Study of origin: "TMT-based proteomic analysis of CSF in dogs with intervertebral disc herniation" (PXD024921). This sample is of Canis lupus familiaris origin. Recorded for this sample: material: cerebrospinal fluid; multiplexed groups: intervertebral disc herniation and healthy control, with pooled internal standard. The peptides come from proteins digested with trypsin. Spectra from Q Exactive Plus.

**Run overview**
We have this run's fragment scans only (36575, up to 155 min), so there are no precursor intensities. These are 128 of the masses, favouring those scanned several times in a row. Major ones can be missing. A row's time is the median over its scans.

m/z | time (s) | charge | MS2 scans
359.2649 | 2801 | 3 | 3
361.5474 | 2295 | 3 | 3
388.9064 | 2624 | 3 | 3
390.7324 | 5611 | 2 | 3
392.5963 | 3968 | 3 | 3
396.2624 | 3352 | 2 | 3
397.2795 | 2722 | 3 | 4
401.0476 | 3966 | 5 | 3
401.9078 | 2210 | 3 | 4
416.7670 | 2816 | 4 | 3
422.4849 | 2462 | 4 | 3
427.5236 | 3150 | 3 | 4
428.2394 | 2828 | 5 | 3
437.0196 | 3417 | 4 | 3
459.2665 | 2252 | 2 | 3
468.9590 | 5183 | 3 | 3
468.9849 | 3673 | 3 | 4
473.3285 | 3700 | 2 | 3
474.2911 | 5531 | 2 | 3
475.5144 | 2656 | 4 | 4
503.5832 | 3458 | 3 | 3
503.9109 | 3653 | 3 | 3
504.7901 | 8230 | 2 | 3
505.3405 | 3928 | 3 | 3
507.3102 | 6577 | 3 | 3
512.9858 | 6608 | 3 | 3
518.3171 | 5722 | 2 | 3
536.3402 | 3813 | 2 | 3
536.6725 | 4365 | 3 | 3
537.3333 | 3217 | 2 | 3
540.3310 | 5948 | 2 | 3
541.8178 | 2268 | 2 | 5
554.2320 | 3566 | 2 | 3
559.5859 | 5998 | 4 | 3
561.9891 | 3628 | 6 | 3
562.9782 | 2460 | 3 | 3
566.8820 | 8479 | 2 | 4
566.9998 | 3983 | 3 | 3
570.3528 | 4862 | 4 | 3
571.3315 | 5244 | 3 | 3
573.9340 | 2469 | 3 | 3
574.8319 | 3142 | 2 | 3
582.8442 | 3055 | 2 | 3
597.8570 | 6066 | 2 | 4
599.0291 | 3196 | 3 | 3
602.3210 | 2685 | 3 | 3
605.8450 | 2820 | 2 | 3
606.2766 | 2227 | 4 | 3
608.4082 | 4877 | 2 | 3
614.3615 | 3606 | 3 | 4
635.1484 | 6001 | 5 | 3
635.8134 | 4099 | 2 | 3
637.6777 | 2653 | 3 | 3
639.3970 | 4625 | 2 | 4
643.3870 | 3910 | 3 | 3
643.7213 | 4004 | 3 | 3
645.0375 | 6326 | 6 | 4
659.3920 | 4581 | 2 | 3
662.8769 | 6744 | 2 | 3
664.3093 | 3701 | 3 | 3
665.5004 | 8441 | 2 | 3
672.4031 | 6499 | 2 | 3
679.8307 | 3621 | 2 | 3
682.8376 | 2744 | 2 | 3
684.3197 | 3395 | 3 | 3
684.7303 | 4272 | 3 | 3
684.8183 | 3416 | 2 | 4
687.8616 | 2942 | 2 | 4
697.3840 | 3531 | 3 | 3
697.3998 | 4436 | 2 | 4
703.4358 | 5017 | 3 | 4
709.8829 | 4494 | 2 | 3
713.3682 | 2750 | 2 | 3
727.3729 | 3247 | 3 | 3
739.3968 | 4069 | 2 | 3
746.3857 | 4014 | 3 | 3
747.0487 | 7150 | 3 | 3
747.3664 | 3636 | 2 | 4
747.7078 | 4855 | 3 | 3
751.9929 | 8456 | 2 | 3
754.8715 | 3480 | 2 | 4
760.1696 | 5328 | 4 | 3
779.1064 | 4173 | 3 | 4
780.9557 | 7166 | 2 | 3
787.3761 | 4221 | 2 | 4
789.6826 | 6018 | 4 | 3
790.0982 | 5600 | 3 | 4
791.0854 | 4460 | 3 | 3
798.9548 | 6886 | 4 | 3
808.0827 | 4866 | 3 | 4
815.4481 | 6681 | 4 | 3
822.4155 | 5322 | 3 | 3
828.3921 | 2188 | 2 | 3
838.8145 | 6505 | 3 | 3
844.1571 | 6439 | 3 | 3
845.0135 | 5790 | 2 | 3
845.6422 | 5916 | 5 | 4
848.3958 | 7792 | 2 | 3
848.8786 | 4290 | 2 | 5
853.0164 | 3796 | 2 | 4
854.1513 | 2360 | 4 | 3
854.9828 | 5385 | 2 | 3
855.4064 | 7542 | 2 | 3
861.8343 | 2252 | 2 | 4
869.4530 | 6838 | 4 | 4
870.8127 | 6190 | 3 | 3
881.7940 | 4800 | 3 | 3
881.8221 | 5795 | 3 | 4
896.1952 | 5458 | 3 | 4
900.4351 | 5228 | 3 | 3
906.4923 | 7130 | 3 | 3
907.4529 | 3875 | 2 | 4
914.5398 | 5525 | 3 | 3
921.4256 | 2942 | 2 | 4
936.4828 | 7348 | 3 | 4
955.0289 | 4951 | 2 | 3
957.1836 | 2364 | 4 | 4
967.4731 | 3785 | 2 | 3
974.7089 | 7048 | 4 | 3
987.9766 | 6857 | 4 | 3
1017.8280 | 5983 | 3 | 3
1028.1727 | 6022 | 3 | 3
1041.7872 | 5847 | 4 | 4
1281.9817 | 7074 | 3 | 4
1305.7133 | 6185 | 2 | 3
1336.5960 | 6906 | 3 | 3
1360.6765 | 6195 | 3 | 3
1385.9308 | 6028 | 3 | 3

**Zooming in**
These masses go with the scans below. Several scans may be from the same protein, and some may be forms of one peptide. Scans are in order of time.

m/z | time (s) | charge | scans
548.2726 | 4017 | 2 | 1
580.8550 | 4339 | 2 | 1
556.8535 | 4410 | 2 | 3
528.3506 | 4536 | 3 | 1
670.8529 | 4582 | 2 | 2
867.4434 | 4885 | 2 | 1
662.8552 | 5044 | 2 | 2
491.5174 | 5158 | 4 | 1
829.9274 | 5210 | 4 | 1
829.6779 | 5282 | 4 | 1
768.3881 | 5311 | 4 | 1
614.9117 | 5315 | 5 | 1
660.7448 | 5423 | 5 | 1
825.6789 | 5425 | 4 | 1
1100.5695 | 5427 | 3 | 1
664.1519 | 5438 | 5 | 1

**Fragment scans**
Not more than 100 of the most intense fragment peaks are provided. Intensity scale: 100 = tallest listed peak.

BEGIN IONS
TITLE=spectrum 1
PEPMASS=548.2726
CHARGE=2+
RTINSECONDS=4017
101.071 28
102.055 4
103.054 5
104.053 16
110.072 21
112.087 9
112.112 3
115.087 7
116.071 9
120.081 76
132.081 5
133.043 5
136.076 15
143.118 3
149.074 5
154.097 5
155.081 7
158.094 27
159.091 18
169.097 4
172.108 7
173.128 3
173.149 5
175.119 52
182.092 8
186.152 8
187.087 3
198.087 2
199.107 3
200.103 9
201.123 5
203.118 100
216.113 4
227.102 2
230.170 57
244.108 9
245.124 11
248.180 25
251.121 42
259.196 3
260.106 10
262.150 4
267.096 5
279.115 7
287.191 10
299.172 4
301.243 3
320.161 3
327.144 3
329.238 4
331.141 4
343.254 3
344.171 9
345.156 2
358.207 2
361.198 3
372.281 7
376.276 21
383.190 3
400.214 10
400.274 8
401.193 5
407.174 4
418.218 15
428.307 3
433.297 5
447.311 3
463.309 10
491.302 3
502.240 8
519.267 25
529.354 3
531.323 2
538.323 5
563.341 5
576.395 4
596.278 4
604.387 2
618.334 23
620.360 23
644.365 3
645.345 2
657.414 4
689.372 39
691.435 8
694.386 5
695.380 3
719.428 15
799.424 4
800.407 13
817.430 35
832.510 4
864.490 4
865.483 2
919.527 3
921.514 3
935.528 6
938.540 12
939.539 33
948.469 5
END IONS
Proposed peptide: FMQAVTGWR
Match confidence: near certain, 99%
Annotation: 101.071 immonium Q | 104.053 immonium M | 112.087 immonium R-NH3 | 120.081 immonium F | 158.094 y1-NH3 | 159.091 immonium W | 175.119 y1 | 251.121 a2 | 279.115 b2 | 299.172 internal-QAV | 327.144 internal-TGW-H2O | 331.141 internal-MQA | 344.171 y2-NH3 | 345.156 internal-TGW | 361.198 y2 | 400.214 y7-H2O++ | 401.193 y3-NH3 | 407.174 b3 | 418.218 y3 | 502.240 y4-NH3 | 519.267 y4 | 618.334 y5 | 689.372 y6 | 799.424 y7-H2O | 800.407 y7-NH3 | 817.430 y7 | 948.469 y8

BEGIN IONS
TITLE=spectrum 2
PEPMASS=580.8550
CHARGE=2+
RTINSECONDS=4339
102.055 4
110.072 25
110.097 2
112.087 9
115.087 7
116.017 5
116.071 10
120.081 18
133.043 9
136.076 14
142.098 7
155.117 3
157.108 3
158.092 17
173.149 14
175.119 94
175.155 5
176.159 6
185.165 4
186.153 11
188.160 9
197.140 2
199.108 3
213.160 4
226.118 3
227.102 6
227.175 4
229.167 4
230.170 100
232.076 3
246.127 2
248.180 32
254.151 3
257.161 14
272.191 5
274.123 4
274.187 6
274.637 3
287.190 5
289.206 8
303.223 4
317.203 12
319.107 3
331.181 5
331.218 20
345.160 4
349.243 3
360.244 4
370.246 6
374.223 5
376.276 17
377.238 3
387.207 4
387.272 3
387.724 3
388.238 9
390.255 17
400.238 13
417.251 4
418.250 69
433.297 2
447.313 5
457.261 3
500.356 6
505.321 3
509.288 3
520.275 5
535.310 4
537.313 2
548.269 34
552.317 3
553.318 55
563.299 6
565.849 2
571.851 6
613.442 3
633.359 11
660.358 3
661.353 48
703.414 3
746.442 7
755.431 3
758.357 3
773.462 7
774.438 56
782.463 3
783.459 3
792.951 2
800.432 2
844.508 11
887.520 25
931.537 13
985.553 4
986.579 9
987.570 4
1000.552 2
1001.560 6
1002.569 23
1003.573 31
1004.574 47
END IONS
Proposed peptide: (tmt)-SAC(cam)LLLVR
Match confidence: near certain, 99%
Annotation: 112.087 immonium R-NH3 | 133.043 immonium C(cam) | 157.108 y1-H2O | 158.092 y1-NH3 | 175.119 y1 | 230.170 cleaved tag | 257.161 y2-NH3 | 274.187 y2 | 289.206 a1 | 317.203 b1 | 345.160 internal-AC(cam)L | 360.244 a2 | 370.246 y3-NH3 | 387.207 internal-C(cam)LL | 387.272 y3 | 388.238 b2 | 500.356 y4 | 520.275 a3 | 548.269 b3 | 571.851 parent-H2O++ | 613.442 y5 | 633.359 a4 | 661.353 b4 | 746.442 a5 | 773.462 y6 | 774.438 b5 | 844.508 y7 | 887.520 b6 | 986.579 b7

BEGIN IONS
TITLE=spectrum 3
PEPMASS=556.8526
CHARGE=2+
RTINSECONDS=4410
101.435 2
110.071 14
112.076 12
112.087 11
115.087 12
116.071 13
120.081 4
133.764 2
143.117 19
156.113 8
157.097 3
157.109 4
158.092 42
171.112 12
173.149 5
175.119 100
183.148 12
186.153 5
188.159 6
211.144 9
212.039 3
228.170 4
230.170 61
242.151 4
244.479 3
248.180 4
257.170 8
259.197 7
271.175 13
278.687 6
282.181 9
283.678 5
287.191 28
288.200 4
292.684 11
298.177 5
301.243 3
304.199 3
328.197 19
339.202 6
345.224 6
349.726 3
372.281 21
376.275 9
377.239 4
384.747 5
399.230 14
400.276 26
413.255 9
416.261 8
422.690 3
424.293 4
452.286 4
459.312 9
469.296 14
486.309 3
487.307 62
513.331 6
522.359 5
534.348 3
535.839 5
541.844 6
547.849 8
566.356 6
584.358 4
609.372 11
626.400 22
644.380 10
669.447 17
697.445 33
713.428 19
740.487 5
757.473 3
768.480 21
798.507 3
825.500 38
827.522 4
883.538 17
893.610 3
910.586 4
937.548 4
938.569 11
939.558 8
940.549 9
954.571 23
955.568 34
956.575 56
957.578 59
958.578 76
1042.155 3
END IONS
Proposed peptide: (tmt)-GLSPLAGLR
Match confidence: near certain, 98%
Annotation: 112.087 immonium R-NH3 | 143.117 internal-GL-CO | 157.109 y1-H2O | 158.092 y1-NH3 | 171.112 internal-GL | 175.119 y1 | 183.148 internal-PL-CO | 211.144 internal-PL | 230.170 cleaved tag | 242.151 internal-LAG | 259.197 a1 | 271.175 y2-NH3 | 282.181 internal-PLA | 287.191 b1 | 288.200 y2 | 298.177 internal-LSP | 328.197 y3-NH3 | 339.202 internal-PLAG | 345.224 y3 | 372.281 a2 | 399.230 y4-NH3 | 400.276 b2 | 416.261 y4 | 452.286 internal-PLAGL | 459.312 a3 | 469.296 b3-H2O | 487.307 b3 | 547.849 parent-H2O++ | 584.358 b4 | 609.372 y6-NH3 | 626.400 y6 | 669.447 a5 | 697.445 b5 | 713.428 y7 | 740.487 a6 | 768.480 b6 | 825.500 b7

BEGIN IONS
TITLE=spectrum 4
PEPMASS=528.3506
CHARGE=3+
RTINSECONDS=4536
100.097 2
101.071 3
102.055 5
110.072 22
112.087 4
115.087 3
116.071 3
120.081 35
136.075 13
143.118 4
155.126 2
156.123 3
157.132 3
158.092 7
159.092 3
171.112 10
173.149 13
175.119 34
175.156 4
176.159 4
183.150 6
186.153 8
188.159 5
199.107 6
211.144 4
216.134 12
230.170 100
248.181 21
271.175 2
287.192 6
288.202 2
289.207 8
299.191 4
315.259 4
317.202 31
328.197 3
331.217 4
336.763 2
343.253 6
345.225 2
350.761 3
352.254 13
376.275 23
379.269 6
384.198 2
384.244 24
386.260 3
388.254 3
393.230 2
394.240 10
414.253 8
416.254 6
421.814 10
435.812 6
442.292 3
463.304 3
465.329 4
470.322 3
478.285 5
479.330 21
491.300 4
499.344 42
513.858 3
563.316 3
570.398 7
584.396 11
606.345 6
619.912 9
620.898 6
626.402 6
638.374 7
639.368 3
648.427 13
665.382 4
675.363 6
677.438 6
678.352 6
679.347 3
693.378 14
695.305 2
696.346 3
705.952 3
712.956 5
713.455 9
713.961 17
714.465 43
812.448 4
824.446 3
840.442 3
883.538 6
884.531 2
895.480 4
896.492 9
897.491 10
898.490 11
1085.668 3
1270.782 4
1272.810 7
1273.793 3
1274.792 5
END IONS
Compared with scan 3, this peptide measures about 470.34 Da heavier. Shared peaks include that scan's y1, y2, y3, y4 and y6.
Proposed peptide: (tmt)-LK(tmt)GLSPLAGLR
Match confidence: near certain, 99%
Annotation: 112.087 immonium R-NH3 | 158.092 y1-NH3 | 175.119 y1 | 230.170 cleaved tag | 271.175 y2-NH3 | 288.202 y2 | 315.259 a1 | 328.197 y3-NH3 | 343.253 b1 | 345.225 y3 | 350.761 b2++ | 379.269 b3++ | 416.254 y4 | 435.812 b4++ | 470.322 b5-H2O++ | 479.330 b5++ | 584.396 b7++ | 619.912 b8++ | 620.898 y10++ | 626.402 y6 | 648.427 b9++ | 883.538 y9

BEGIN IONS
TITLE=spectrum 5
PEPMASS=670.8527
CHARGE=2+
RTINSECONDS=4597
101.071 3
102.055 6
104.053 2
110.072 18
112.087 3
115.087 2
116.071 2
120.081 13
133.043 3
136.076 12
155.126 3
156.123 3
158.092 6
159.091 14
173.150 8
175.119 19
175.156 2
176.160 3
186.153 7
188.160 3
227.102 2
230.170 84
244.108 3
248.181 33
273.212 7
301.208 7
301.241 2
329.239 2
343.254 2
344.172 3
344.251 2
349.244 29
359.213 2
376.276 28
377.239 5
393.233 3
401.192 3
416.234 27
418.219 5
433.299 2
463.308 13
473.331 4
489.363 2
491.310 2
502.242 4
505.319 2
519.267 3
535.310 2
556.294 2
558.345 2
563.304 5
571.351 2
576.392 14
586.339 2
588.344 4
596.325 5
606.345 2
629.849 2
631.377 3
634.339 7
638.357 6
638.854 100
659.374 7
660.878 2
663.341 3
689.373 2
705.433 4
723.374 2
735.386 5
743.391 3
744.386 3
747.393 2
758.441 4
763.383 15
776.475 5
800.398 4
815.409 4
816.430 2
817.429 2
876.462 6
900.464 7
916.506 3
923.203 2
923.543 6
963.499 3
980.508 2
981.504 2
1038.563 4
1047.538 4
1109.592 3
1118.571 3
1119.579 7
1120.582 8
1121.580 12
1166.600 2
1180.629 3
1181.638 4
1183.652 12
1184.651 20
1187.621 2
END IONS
Against scan 1, this peptide measures about 245.16 Da heavier. The peaks in common include scan 1's y1, y3, y4, y6 and y7.
Proposed peptide: (tmt)-FM(ox)QAVTGWR
Match confidence: near certain, 99%
Annotation: 101.071 immonium Q | 104.053 immonium M | 112.087 immonium R-NH3 | 120.081 immonium F | 158.092 y1-NH3 | 159.091 immonium W | 175.119 y1 | 230.170 cleaved tag | 344.172 y2-NH3 | 349.244 a1 | 377.239 b1 | 401.192 y3-NH3 | 418.219 y3 | 502.242 y4-NH3 | 519.267 y4 | 638.854 parent-CH4SO++ | 659.374 b4-CH4SO | 689.373 y6 | 723.374 b4 | 758.441 b5-CH4SO | 800.398 y7-NH3 | 817.429 y7 | 900.464 y8-CH4SO | 916.506 b7-CH4SO | 980.508 b7 | 981.504 b7 isotope
Another precursor seems to contribute: (tmt)-ADFAEISK(tmt) (2+), giving 376.276 y1 | 416.234 b2 | 463.308 y2 | 563.304 b3 | 576.392 y3 | 634.339 b4 | 705.433 y4 | 763.383 b5 | 776.475 y5 | 876.462 b6 | 923.543 y6 | 963.499 b7 | 1038.563 y7

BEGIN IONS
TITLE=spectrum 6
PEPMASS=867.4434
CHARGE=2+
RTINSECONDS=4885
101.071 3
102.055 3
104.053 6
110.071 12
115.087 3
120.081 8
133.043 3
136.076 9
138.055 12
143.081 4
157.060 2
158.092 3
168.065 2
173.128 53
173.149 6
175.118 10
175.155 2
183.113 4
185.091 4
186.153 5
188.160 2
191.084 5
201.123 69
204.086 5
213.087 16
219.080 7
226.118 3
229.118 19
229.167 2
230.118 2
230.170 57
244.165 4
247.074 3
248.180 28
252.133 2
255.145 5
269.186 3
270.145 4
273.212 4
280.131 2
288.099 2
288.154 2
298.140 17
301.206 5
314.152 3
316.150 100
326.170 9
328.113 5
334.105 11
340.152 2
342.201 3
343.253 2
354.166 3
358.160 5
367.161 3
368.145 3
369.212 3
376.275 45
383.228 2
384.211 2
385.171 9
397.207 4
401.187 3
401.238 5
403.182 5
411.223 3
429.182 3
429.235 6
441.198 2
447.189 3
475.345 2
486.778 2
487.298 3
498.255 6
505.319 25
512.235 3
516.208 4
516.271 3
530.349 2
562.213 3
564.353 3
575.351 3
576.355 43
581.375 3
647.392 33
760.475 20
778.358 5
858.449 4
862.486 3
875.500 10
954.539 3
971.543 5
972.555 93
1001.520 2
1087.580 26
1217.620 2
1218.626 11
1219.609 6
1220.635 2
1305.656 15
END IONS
Proposed peptide: SLDLSMDPDLAAEK(tmt)
Match confidence: near certain, 99%
Annotation: 102.055 immonium E | 104.053 immonium M | 115.087 internal-AA-CO | 143.081 internal-AA | 173.128 a2 | 183.113 b2-H2O | 185.091 internal-DP-CO | 191.084 internal-SM-CO | 201.123 b2 | 213.087 internal-DP | 219.080 internal-SM | 229.118 internal-LD | 230.170 cleaved tag | 247.074 internal-MD | 288.154 a3 | 298.140 b3-H2O | 316.150 b3 | 326.170 internal-PDL | 328.113 internal-DPD | 334.105 internal-SMD | 342.201 internal-LDL | 376.275 y1 | 397.207 internal-PDLA | 401.238 a4 | 411.223 b4-H2O | 429.235 b4 | 441.198 internal-DPDL | 447.189 internal-DLSM | 486.778 y7++ | 498.255 b5-H2O | 505.319 y2 | 516.271 b5 | 576.355 y3 | 647.392 y4 | 760.475 y5 | 875.500 y6 | 954.539 y7-H2O | 972.555 y7 | 1087.580 y8 | 1218.626 y9 | 1305.656 y10

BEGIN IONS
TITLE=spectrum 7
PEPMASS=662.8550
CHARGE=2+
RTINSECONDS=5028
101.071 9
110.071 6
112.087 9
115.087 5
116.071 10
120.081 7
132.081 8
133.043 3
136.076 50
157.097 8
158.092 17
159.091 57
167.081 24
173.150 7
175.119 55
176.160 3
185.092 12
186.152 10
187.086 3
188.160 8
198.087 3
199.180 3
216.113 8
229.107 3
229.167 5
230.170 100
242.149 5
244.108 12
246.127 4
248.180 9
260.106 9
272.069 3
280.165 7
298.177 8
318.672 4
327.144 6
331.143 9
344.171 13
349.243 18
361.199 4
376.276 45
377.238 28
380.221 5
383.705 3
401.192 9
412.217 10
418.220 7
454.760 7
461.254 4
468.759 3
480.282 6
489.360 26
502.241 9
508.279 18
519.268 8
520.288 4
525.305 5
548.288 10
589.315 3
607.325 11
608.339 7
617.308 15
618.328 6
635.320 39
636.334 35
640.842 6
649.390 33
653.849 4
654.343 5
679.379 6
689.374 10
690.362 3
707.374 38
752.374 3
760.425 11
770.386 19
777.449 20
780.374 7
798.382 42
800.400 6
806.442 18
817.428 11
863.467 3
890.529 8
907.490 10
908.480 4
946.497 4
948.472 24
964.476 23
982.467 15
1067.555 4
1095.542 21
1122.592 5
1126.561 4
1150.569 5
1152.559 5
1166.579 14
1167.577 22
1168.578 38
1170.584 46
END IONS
Compared with scan 1, this peptide measures about 229.16 Da heavier. Shared peaks include scan 1's y1, y2, y3, y4, y6, y7 and y8. Shifted by that mass: scan 1's b2 to 508.279, b3 to 636.334.
Proposed peptide: (tmt)-FMQAVTGWR
Match confidence: near certain, 99%
Annotation: 101.071 immonium Q | 112.087 immonium R-NH3 | 120.081 immonium F | 158.092 y1-NH3 | 159.091 immonium W | 175.119 y1 | 230.170 cleaved tag | 331.143 internal-MQA | 344.171 y2-NH3 | 349.243 a1 | 361.199 y2 | 377.238 b1 | 401.192 y3-NH3 | 418.220 y3 | 480.282 a2 | 502.241 y4-NH3 | 508.279 b2 | 519.268 y4 | 608.339 a3 | 636.334 b3 | 653.849 parent-H2O++ | 654.343 parent-NH3++ | 679.379 a4 | 689.374 y6 | 707.374 b4 | 800.400 y7-NH3 | 806.442 b5 | 817.428 y7 | 907.490 b6 | 946.497 b7-H2O | 948.472 y8
Another precursor seems to contribute: (tmt)-SSGSSYPSLLQC(cam)LK(tmt) (3+), giving 376.276 y1 | 461.254 b3 | 489.360 y2 | 548.288 b4 | 635.320 b5 | 649.390 y3 | 777.449 y4 | 798.382 b6 | 890.529 y5 | 982.467 b8

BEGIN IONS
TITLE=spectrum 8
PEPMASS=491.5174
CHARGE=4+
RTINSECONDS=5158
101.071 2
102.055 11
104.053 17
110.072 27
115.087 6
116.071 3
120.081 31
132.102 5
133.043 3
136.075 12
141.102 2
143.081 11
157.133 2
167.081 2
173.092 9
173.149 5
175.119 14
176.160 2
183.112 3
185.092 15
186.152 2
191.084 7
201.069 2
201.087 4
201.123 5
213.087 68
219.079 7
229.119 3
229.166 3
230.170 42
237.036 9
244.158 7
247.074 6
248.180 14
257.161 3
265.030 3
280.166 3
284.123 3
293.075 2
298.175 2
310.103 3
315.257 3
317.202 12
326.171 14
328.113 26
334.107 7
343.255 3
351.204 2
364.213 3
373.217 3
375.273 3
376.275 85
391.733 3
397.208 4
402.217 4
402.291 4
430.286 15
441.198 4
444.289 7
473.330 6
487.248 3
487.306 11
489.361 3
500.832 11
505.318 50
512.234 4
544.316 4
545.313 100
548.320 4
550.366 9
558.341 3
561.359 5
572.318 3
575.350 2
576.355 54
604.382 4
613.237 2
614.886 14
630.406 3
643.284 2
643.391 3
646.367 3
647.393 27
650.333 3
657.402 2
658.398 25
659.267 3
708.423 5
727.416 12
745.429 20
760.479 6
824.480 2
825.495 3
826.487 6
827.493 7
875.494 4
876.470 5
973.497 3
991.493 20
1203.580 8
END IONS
Compared with scan 6, the neutral mass is about 229.17 Da heavier. The peaks in common include scan 6's y1, y2, y3, y4 and y5. Shifted by that mass: scan 6's b2 to 430.286, b3 to 545.313, b4 to 658.398, b5 to 745.429.
Proposed peptide: (tmt)-SLDLSMDPDLAAEK(tmt)
Match confidence: near certain, 99%
Annotation: 102.055 immonium E | 104.053 immonium M | 115.087 internal-AA-CO | 143.081 internal-AA | 173.092 internal-AE-CO | 183.112 internal-LS-H2O | 185.092 internal-DP-CO | 191.084 internal-SM-CO | 201.069 internal-SM-H2O | 201.087 internal-AE | 201.123 internal-LS | 213.087 internal-DP | 219.079 internal-SM | 229.119 internal-LD | 230.170 cleaved tag | 244.158 y2-H2O++ | 247.074 internal-MD | 280.166 y3-NH3++ | 317.202 b1 | 326.171 internal-PDL | 328.113 internal-DPD | 334.107 internal-SMD | 376.275 y1 | 397.208 internal-PDLA | 402.291 a2 | 430.286 b2 | 441.198 internal-DPDL | 487.306 y2-H2O | 505.318 y2 | 545.313 b3 | 558.341 y3-H2O | 576.355 y3 | 630.406 a4 | 647.393 y4 | 658.398 b4 | 727.416 b5-H2O | 745.429 b5 | 760.479 y5 | 876.470 b6 | 991.493 b7 | 1203.580 b9

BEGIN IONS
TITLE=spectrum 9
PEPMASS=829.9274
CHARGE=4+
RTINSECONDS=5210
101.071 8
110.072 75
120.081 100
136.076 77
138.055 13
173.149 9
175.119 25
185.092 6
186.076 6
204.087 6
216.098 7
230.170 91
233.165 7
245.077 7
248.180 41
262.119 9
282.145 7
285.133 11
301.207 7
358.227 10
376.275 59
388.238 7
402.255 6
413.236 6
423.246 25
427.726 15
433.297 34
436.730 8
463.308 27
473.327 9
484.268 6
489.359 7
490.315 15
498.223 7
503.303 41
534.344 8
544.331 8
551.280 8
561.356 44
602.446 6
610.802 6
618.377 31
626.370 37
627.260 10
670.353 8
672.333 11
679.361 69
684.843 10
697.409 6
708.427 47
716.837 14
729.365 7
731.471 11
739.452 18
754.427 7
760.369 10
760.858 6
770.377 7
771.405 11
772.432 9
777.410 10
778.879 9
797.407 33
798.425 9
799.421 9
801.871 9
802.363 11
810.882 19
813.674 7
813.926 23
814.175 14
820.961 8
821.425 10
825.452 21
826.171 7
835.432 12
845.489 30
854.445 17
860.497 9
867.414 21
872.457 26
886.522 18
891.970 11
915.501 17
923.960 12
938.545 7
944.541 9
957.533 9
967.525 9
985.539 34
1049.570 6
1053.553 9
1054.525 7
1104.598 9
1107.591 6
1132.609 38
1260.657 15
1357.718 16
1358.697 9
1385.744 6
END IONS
Proposed peptide: (tmt)-M(ox)DRPMSGISPDSTLLFNTYVHFQGK(tmt) via the M+1 peak
Match confidence: toss-up, 60%
Next best: (tmt)-MDRPM(ox)SGISPDSTLLFNTYVHFQGK(tmt) via the M+1 peak (long shot, 30%)
Annotation (top candidate): 101.071 immonium Q | 110.072 immonium H | 120.081 immonium F | 136.076 immonium Y | 230.170 cleaved tag | 376.275 y1 | 423.246 y5++ | 433.297 y2 | 544.331 y3-NH3 | 561.356 y3 | 610.802 b9++ | 708.427 y4 | 716.837 b11++ | 760.369 b12++ | 801.871 b13-H2O++ | 802.363 b13-NH3++ | 810.882 b13++ | 813.674 parent-CH4SO++++ | 813.926 parent-CH4SO++++ isotope | 814.175 parent-CH4SO++++ 2nd isotope | 845.489 y5 | 867.414 b14++ | 923.960 b15++ | 944.541 y6 | 1054.525 b17++

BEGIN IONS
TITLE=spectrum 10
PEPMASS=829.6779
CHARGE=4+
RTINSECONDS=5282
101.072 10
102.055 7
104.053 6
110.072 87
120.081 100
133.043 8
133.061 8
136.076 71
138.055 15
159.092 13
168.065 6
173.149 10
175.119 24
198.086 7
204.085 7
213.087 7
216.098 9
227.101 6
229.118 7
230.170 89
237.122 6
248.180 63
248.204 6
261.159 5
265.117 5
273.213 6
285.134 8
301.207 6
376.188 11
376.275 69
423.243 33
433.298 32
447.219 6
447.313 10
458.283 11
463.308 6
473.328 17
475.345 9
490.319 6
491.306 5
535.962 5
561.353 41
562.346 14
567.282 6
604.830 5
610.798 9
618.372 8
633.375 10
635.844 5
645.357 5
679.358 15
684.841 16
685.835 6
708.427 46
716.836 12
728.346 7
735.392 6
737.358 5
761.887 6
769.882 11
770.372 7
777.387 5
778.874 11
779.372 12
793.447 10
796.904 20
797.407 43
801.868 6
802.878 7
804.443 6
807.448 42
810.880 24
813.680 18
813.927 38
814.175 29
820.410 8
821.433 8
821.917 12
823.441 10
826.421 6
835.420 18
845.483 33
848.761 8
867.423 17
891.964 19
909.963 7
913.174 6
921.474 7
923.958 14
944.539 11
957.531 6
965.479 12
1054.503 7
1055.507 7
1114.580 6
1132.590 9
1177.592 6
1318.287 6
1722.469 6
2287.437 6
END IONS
Proposed peptide: (tmt)-M(ox)DRPMSGISPDSTLLFNTYVHFQGK(tmt)
Match confidence: likely, 75%
Next best: (tmt)-MDRPM(ox)SGISPDSTLLFNTYVHFQGK(tmt) (long shot, 25%)
Annotation (top candidate): 101.072 immonium Q | 104.053 immonium M | 110.072 immonium H | 120.081 immonium F | 136.076 immonium Y | 198.086 internal-NT-H2O | 213.087 internal-PD | 216.098 internal-NT | 230.170 cleaved tag | 237.122 internal-TY-CO | 261.159 internal-LF | 265.117 internal-TY | 285.134 internal-HF | 376.275 y1 | 423.243 y5++ | 433.298 y2 | 561.353 y3 | 567.282 b8++ | 604.830 y8++ | 610.798 b9++ | 708.427 y4 | 716.836 b11++ | 728.346 b4-NH3 | 735.392 y10++ | 801.868 b13-H2O++ | 810.880 b13++ | 813.680 parent-CH4SO++++ | 813.927 parent-CH4SO++++ isotope | 814.175 parent-CH4SO++++ 2nd isotope | 845.483 y5 | 867.423 b14++ | 923.958 b15++ | 944.539 y6 | 1054.503 b17++ | 1177.592 b19-H2O++

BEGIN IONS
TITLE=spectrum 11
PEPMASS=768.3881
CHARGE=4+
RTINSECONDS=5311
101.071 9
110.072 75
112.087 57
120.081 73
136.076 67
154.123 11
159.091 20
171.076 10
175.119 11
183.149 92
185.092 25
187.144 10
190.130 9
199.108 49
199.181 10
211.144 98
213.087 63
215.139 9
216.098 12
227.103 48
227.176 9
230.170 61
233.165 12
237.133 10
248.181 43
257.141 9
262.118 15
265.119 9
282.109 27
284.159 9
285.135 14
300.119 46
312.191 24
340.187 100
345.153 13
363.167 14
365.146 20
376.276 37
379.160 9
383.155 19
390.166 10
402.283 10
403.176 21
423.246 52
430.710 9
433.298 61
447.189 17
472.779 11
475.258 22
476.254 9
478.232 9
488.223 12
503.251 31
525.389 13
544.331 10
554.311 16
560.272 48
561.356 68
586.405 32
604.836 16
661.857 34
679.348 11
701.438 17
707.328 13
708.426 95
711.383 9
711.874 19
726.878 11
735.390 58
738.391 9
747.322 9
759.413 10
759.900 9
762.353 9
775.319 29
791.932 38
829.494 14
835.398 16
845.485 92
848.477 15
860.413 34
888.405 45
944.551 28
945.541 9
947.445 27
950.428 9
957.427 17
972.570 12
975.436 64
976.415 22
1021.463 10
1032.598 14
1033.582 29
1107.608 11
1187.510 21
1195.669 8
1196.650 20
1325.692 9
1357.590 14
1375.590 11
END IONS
Proposed peptide: MDRPMSGISPDSTLLFNTYVHFQGK(tmt)
Match confidence: near certain, 99%
Annotation: 101.071 immonium Q | 110.072 immonium H | 112.087 immonium R-NH3 | 120.081 immonium F | 136.076 immonium Y | 185.092 internal-SP | 187.144 internal-TL-CO | 199.181 internal-LL-CO | 213.087 internal-PD | 215.139 internal-TL | 216.098 internal-NT | 227.176 internal-LL | 230.170 cleaved tag | 237.133 internal-VH | 257.141 internal-HF-CO | 262.118 internal-FN | 265.119 internal-TY | 282.109 internal-SPD-H2O | 285.135 internal-HF | 300.119 internal-SPD | 345.153 internal-FNT-H2O | 363.167 internal-FNT | 376.276 y1 | 379.160 b7-H2O++ | 403.176 b3 | 423.246 y5++ | 433.298 y2 | 472.779 y6++ | 476.254 internal-LFNT | 478.232 internal-NTYV | 488.223 b9++ | 544.331 y3-NH3 | 554.311 y7++ | 561.356 y3 | 604.836 y8++ | 661.857 y9++ | 708.426 y4 | 726.878 y10-NH3++ | 735.390 y10++ | 747.322 a7 | 775.319 b7 | 791.932 y11++ | 845.485 y5 | 848.477 y12++ | 860.413 a8 | 888.405 b8 | 944.551 y6 | 947.445 a9 | 957.427 b9-H2O | 975.436 b9 | 1107.608 y7 | 1187.510 b11 | 1325.692 y22-H2O++ | 1357.590 b13-H2O | 1375.590 b13

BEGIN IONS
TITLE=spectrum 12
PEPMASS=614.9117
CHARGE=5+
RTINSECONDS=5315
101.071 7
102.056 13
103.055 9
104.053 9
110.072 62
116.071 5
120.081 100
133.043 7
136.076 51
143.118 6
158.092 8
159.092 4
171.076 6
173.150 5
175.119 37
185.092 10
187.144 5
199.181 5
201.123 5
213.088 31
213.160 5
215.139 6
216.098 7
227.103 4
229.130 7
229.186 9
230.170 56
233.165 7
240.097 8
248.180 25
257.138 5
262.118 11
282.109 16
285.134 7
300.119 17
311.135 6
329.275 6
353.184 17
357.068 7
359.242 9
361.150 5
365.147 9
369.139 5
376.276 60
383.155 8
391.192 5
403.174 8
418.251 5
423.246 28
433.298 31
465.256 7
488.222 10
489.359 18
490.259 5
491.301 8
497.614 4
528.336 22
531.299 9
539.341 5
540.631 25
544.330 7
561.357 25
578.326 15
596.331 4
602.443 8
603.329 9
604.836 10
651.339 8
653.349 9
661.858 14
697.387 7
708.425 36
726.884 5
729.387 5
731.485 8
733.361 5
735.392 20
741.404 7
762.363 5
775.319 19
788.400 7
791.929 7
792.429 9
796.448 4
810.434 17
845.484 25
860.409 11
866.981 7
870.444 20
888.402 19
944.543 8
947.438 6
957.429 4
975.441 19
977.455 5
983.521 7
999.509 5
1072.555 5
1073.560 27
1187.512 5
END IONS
Same neutral mass as scan 11, in a different charge state and at about the same time. Shared peaks include that scan's y4, y5, y5++, y6, y8++, y9++, y10++ and y11++.
Proposed peptide: MDRPMSGISPDSTLLFNTYVHFQGK(tmt)
Match confidence: near certain, 99%
Annotation: 101.071 immonium Q | 104.053 immonium M | 110.072 immonium H | 120.081 immonium F | 136.076 immonium Y | 185.092 internal-SP | 187.144 internal-TL-CO | 201.123 internal-IS | 213.088 internal-PD | 215.139 internal-TL | 216.098 internal-NT | 230.170 cleaved tag | 257.138 internal-HF-CO | 262.118 internal-FN | 282.109 internal-SPD-H2O | 285.134 internal-HF | 300.119 internal-SPD | 376.276 y1 | 403.174 b3 | 423.246 y5++ | 433.298 y2 | 488.222 b9++ | 544.330 y3-NH3 | 561.357 y3 | 604.836 y8++ | 653.349 y9-NH3++ | 661.858 y9++ | 708.425 y4 | 726.884 y10-NH3++ | 735.392 y10++ | 775.319 b7 | 791.929 y11++ | 792.429 y11++ isotope | 845.484 y5 | 860.409 a8 | 888.402 b8 | 944.543 y6 | 947.438 a9 | 957.429 b9-H2O | 975.441 b9 | 1187.512 b11

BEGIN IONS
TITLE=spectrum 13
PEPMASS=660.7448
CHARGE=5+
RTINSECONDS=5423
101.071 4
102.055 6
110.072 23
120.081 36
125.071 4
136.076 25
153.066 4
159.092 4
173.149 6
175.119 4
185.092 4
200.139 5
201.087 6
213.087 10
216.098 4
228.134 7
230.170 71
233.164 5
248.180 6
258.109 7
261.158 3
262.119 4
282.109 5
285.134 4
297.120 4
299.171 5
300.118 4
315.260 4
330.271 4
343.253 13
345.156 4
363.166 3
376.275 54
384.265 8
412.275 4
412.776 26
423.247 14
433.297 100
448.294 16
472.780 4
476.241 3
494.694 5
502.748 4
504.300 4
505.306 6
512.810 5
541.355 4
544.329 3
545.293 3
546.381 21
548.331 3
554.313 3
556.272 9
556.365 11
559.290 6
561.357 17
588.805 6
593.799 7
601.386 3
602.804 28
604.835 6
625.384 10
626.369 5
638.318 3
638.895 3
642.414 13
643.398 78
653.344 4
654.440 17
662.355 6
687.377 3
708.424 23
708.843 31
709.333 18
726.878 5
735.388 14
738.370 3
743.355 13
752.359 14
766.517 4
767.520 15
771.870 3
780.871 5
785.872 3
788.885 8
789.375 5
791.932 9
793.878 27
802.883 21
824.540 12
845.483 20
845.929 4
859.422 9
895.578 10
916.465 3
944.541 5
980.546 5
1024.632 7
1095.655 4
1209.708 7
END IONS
Compared with scan 11, this peptide measures about 229.16 Da heavier. Shared peaks include scan 11's y5, y5++, y6, y6++, y7++, y8++, y10++ and y11++. Moved by the same mass, divided by the ion's charge: scan 11's b9++ to 602.804.
Proposed peptide: (tmt)-MDRPMSGISPDSTLLFNTYVHFQGK(tmt)
Match confidence: near certain, 99%
Annotation: 101.071 immonium Q | 110.072 immonium H | 120.081 immonium F | 136.076 immonium Y | 185.092 internal-SP | 213.087 internal-PD | 216.098 internal-NT | 230.170 cleaved tag | 233.164 internal-LF-CO | 261.158 internal-LF | 262.119 internal-FN | 282.109 internal-SPD-H2O | 285.134 internal-HF | 300.118 internal-SPD | 345.156 internal-FNT-H2O | 363.166 internal-FNT | 376.275 y1 | 423.247 y5++ | 433.297 y2 | 472.780 y6++ | 476.241 b2 | 502.748 b7++ | 544.329 y3-NH3 | 554.313 y7++ | 559.290 b8++ | 561.357 y3 | 593.799 b9-H2O++ | 602.804 b9++ | 604.835 y8++ | 653.344 y9-NH3++ | 708.424 y4 | 708.843 b11++ | 726.878 y10-NH3++ | 735.388 y10++ | 743.355 b12-H2O++ | 752.359 b12++ | 791.932 y11++ | 793.878 b13-H2O++ | 802.883 b13++ | 845.483 y5 | 859.422 b14++ | 944.541 y6

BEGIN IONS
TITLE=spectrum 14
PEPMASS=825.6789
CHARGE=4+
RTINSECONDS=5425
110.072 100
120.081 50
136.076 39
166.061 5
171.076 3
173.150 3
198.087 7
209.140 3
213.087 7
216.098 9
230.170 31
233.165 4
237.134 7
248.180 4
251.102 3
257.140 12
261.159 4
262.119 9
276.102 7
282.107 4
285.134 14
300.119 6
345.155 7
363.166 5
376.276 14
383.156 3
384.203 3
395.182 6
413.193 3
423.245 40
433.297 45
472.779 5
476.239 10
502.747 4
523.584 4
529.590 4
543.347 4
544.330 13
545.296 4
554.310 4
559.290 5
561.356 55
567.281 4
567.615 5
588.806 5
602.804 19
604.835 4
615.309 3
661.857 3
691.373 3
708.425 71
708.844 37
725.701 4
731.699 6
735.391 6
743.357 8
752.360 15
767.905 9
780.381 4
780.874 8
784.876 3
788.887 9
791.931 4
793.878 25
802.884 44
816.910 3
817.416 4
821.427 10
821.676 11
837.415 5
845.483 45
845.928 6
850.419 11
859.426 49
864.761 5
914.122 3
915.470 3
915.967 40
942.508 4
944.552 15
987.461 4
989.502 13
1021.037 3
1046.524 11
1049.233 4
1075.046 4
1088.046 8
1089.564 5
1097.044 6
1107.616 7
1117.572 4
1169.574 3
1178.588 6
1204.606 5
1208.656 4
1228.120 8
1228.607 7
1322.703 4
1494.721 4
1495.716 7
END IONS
Same neutral mass as scan 13, at another charge and at about the same time. Recurring here: that scan's y5, y5++, y6, y6++, y7++, y8++, y10++ and y11++.
Proposed peptide: (tmt)-MDRPMSGISPDSTLLFNTYVHFQGK(tmt)
Match confidence: near certain, 99%
Annotation: 110.072 immonium H | 120.081 immonium F | 136.076 immonium Y | 198.087 internal-NT-H2O | 209.140 internal-VH-CO | 213.087 internal-PD | 216.098 internal-NT | 230.170 cleaved tag | 233.165 internal-LF-CO | 237.134 internal-VH | 257.140 internal-HF-CO | 261.159 internal-LF | 262.119 internal-FN | 276.102 internal-MSG | 282.107 internal-SPD-H2O | 285.134 internal-HF | 300.119 internal-SPD | 345.155 internal-FNT-H2O | 363.166 internal-FNT | 376.276 y1 | 384.203 internal-VHF | 413.193 internal-HFQ | 423.245 y5++ | 433.297 y2 | 472.779 y6++ | 476.239 b2 | 502.747 b7++ | 543.347 y3-H2O | 544.330 y3-NH3 | 554.310 y7++ | 559.290 b8++ | 561.356 y3 | 602.804 b9++ | 604.835 y8++ | 615.309 b3-NH3 | 661.857 y9++ | 708.425 y4 | 708.844 b11++ | 735.391 y10++ | 743.357 b12-H2O++ | 752.360 b12++ | 791.931 y11++ | 793.878 b13-H2O++ | 802.884 b13++ | 821.427 parent-NH3++++ | 821.676 parent-NH3++++ isotope | 845.483 y5 | 850.419 b14-H2O++ | 859.426 b14++ | 864.761 b21+++ | 915.967 b15++ | 942.508 y14++ | 944.552 y6 | 987.461 b7-NH3 | 989.502 b16++ | 1046.524 b17++ | 1088.046 b18-H2O++ | 1097.044 b18++ | 1107.616 y7 | 1117.572 b8 | 1169.574 b19-H2O++ | 1178.588 b19++ | 1204.606 b9 | 1208.656 y8 | 1228.120 b20++ | 1322.703 y9

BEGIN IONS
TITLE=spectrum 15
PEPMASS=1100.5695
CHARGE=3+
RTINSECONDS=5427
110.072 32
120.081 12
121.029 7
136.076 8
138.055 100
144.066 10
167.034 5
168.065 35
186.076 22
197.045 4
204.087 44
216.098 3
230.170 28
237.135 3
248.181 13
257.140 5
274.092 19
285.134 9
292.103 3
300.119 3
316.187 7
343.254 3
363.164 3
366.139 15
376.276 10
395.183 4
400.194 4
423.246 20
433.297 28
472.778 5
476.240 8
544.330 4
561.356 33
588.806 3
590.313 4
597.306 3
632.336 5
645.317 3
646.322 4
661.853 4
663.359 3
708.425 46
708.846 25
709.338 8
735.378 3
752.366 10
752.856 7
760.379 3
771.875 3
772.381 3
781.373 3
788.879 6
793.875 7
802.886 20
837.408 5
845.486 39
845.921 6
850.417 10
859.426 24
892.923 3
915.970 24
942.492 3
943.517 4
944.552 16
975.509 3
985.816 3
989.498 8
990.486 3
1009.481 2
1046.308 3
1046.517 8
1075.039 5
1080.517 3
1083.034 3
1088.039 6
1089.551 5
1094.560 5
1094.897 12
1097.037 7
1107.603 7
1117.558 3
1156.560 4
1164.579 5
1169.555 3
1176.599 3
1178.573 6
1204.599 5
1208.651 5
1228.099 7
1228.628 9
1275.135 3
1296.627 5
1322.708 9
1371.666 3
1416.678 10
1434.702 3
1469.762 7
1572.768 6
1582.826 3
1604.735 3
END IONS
Same neutral mass as scan 14, at another charge and at about the same time. The peaks in common include scan 14's y5++, y6, y6++, y7, y8, y9, y9++ and y10++.
Proposed peptide: (tmt)-MDRPMSGISPDSTLLFNTYVHFQGK(tmt)
Match confidence: near certain, 99%
Annotation: 110.072 immonium H | 120.081 immonium F | 136.076 immonium Y | 216.098 internal-NT | 230.170 cleaved tag | 237.135 internal-VH | 257.140 internal-HF-CO | 285.134 internal-HF | 300.119 internal-SPD | 363.164 internal-FNT | 376.276 y1 | 400.194 internal-YVH | 423.246 y5++ | 433.297 y2 | 472.778 y6++ | 476.240 b2 | 544.330 y3-NH3 | 561.356 y3 | 632.336 b3 | 661.853 y9++ | 708.425 y4 | 708.846 b11++ | 735.378 y10++ | 752.366 b12++ | 793.875 b13-H2O++ | 802.886 b13++ | 845.486 y5 | 850.417 b14-H2O++ | 859.426 b14++ | 915.970 b15++ | 944.552 y6 | 989.498 b16++ | 1046.517 b17++ | 1088.039 b18-H2O++ | 1094.560 parent-H2O+++ | 1094.897 parent-NH3+++ | 1097.037 b18++ | 1107.603 y7 | 1117.558 b8 | 1169.555 b19-H2O++ | 1176.599 a9 | 1178.573 b19++ | 1204.599 b9 | 1208.651 y8 | 1228.099 b20++ | 1296.627 b21++ | 1322.708 y9 | 1416.678 b11 | 1469.762 y10 | 1604.735 b13

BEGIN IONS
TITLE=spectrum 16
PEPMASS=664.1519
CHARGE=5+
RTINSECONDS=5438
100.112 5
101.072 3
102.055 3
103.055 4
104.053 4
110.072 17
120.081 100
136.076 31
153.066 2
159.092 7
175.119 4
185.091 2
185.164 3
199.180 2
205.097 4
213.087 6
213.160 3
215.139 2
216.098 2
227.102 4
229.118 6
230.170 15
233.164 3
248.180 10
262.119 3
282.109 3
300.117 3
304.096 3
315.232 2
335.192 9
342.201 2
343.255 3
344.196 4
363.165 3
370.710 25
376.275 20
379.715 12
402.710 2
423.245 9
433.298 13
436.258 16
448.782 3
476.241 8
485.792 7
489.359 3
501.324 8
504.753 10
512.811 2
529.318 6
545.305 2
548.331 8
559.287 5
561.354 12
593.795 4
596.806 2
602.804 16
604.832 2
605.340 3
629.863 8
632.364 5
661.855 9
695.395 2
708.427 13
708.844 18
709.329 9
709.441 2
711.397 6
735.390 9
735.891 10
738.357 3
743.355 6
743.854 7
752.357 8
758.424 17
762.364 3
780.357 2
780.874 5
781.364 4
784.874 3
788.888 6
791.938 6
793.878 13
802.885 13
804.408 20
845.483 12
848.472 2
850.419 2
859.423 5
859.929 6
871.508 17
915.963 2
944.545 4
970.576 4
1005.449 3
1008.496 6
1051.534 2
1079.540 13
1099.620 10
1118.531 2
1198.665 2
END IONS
Proposed peptide: (tmt)-MDRPMSGISP(ox)DSTLLFNTYVHFQGK(tmt) via the M+1 peak
Match confidence: very likely, 85%
Next best: (tmt)-MDRPM(ox)SGISPDSTLLFNTYVHFQGK(tmt) via the M+1 peak (long shot, 5%)
Annotation (top candidate): 101.072 immonium Q | 104.053 immonium M | 110.072 immonium H | 120.081 immonium F | 136.076 immonium Y | 230.170 cleaved tag | 363.165 internal-FNT | 376.275 y1 | 423.245 y5++ | 433.298 y2 | 476.241 b2 | 559.287 b8++ | 561.354 y3 | 593.795 b9-H2O++ | 602.804 b9++ | 604.832 y8++ | 661.855 y9++ | 708.427 y4 | 735.390 y10++ | 735.891 y10++ isotope | 791.938 y11++ | 845.483 y5 | 848.472 y12++ | 944.545 y6

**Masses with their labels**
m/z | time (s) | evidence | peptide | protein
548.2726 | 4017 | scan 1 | FMQAVTGWR | AGT
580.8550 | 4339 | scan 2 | (tmt)-SAC(cam)LLLVR | AGT
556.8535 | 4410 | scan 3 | (tmt)-GLSPLAGLR | AGT
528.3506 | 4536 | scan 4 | (tmt)-LK(tmt)GLSPLAGLR | AGT
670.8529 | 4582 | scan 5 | (tmt)-FM(ox)QAVTGWR | AGT
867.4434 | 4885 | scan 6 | SLDLSMDPDLAAEK(tmt) | AGT
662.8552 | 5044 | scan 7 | (tmt)-FMQAVTGWR | AGT
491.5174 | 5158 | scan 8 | (tmt)-SLDLSMDPDLAAEK(tmt) | AGT
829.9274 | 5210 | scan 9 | (tmt)-M(ox)DRPMSGISPDSTLLFNTYVHFQGK(tmt) via the M+1 peak (site uncertain) | AGT
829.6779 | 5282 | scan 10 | (tmt)-M(ox)DRPMSGISPDSTLLFNTYVHFQGK(tmt) (site uncertain) | AGT
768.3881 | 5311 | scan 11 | MDRPMSGISPDSTLLFNTYVHFQGK(tmt) | AGT
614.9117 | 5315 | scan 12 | MDRPMSGISPDSTLLFNTYVHFQGK(tmt) | AGT
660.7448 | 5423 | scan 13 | (tmt)-MDRPMSGISPDSTLLFNTYVHFQGK(tmt) | AGT
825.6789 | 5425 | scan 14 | (tmt)-MDRPMSGISPDSTLLFNTYVHFQGK(tmt) | AGT
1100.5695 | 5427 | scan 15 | (tmt)-MDRPMSGISPDSTLLFNTYVHFQGK(tmt) | AGT
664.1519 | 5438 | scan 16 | (tmt)-MDRPMSGISP(ox)DSTLLFNTYVHFQGK(tmt) via the M+1 peak (site uncertain) | AGT

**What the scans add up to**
- Scans 1, 2, 3, 4, 5, 6, 7, 8, 9, 10, 11, 12, 13, 14, 15 and 16: 6 peptides of Angiotensinogen (AGT, A0A8C0NFU3). These scans cover residues 290-303, 307-351 and 392-399 of its 539 residues.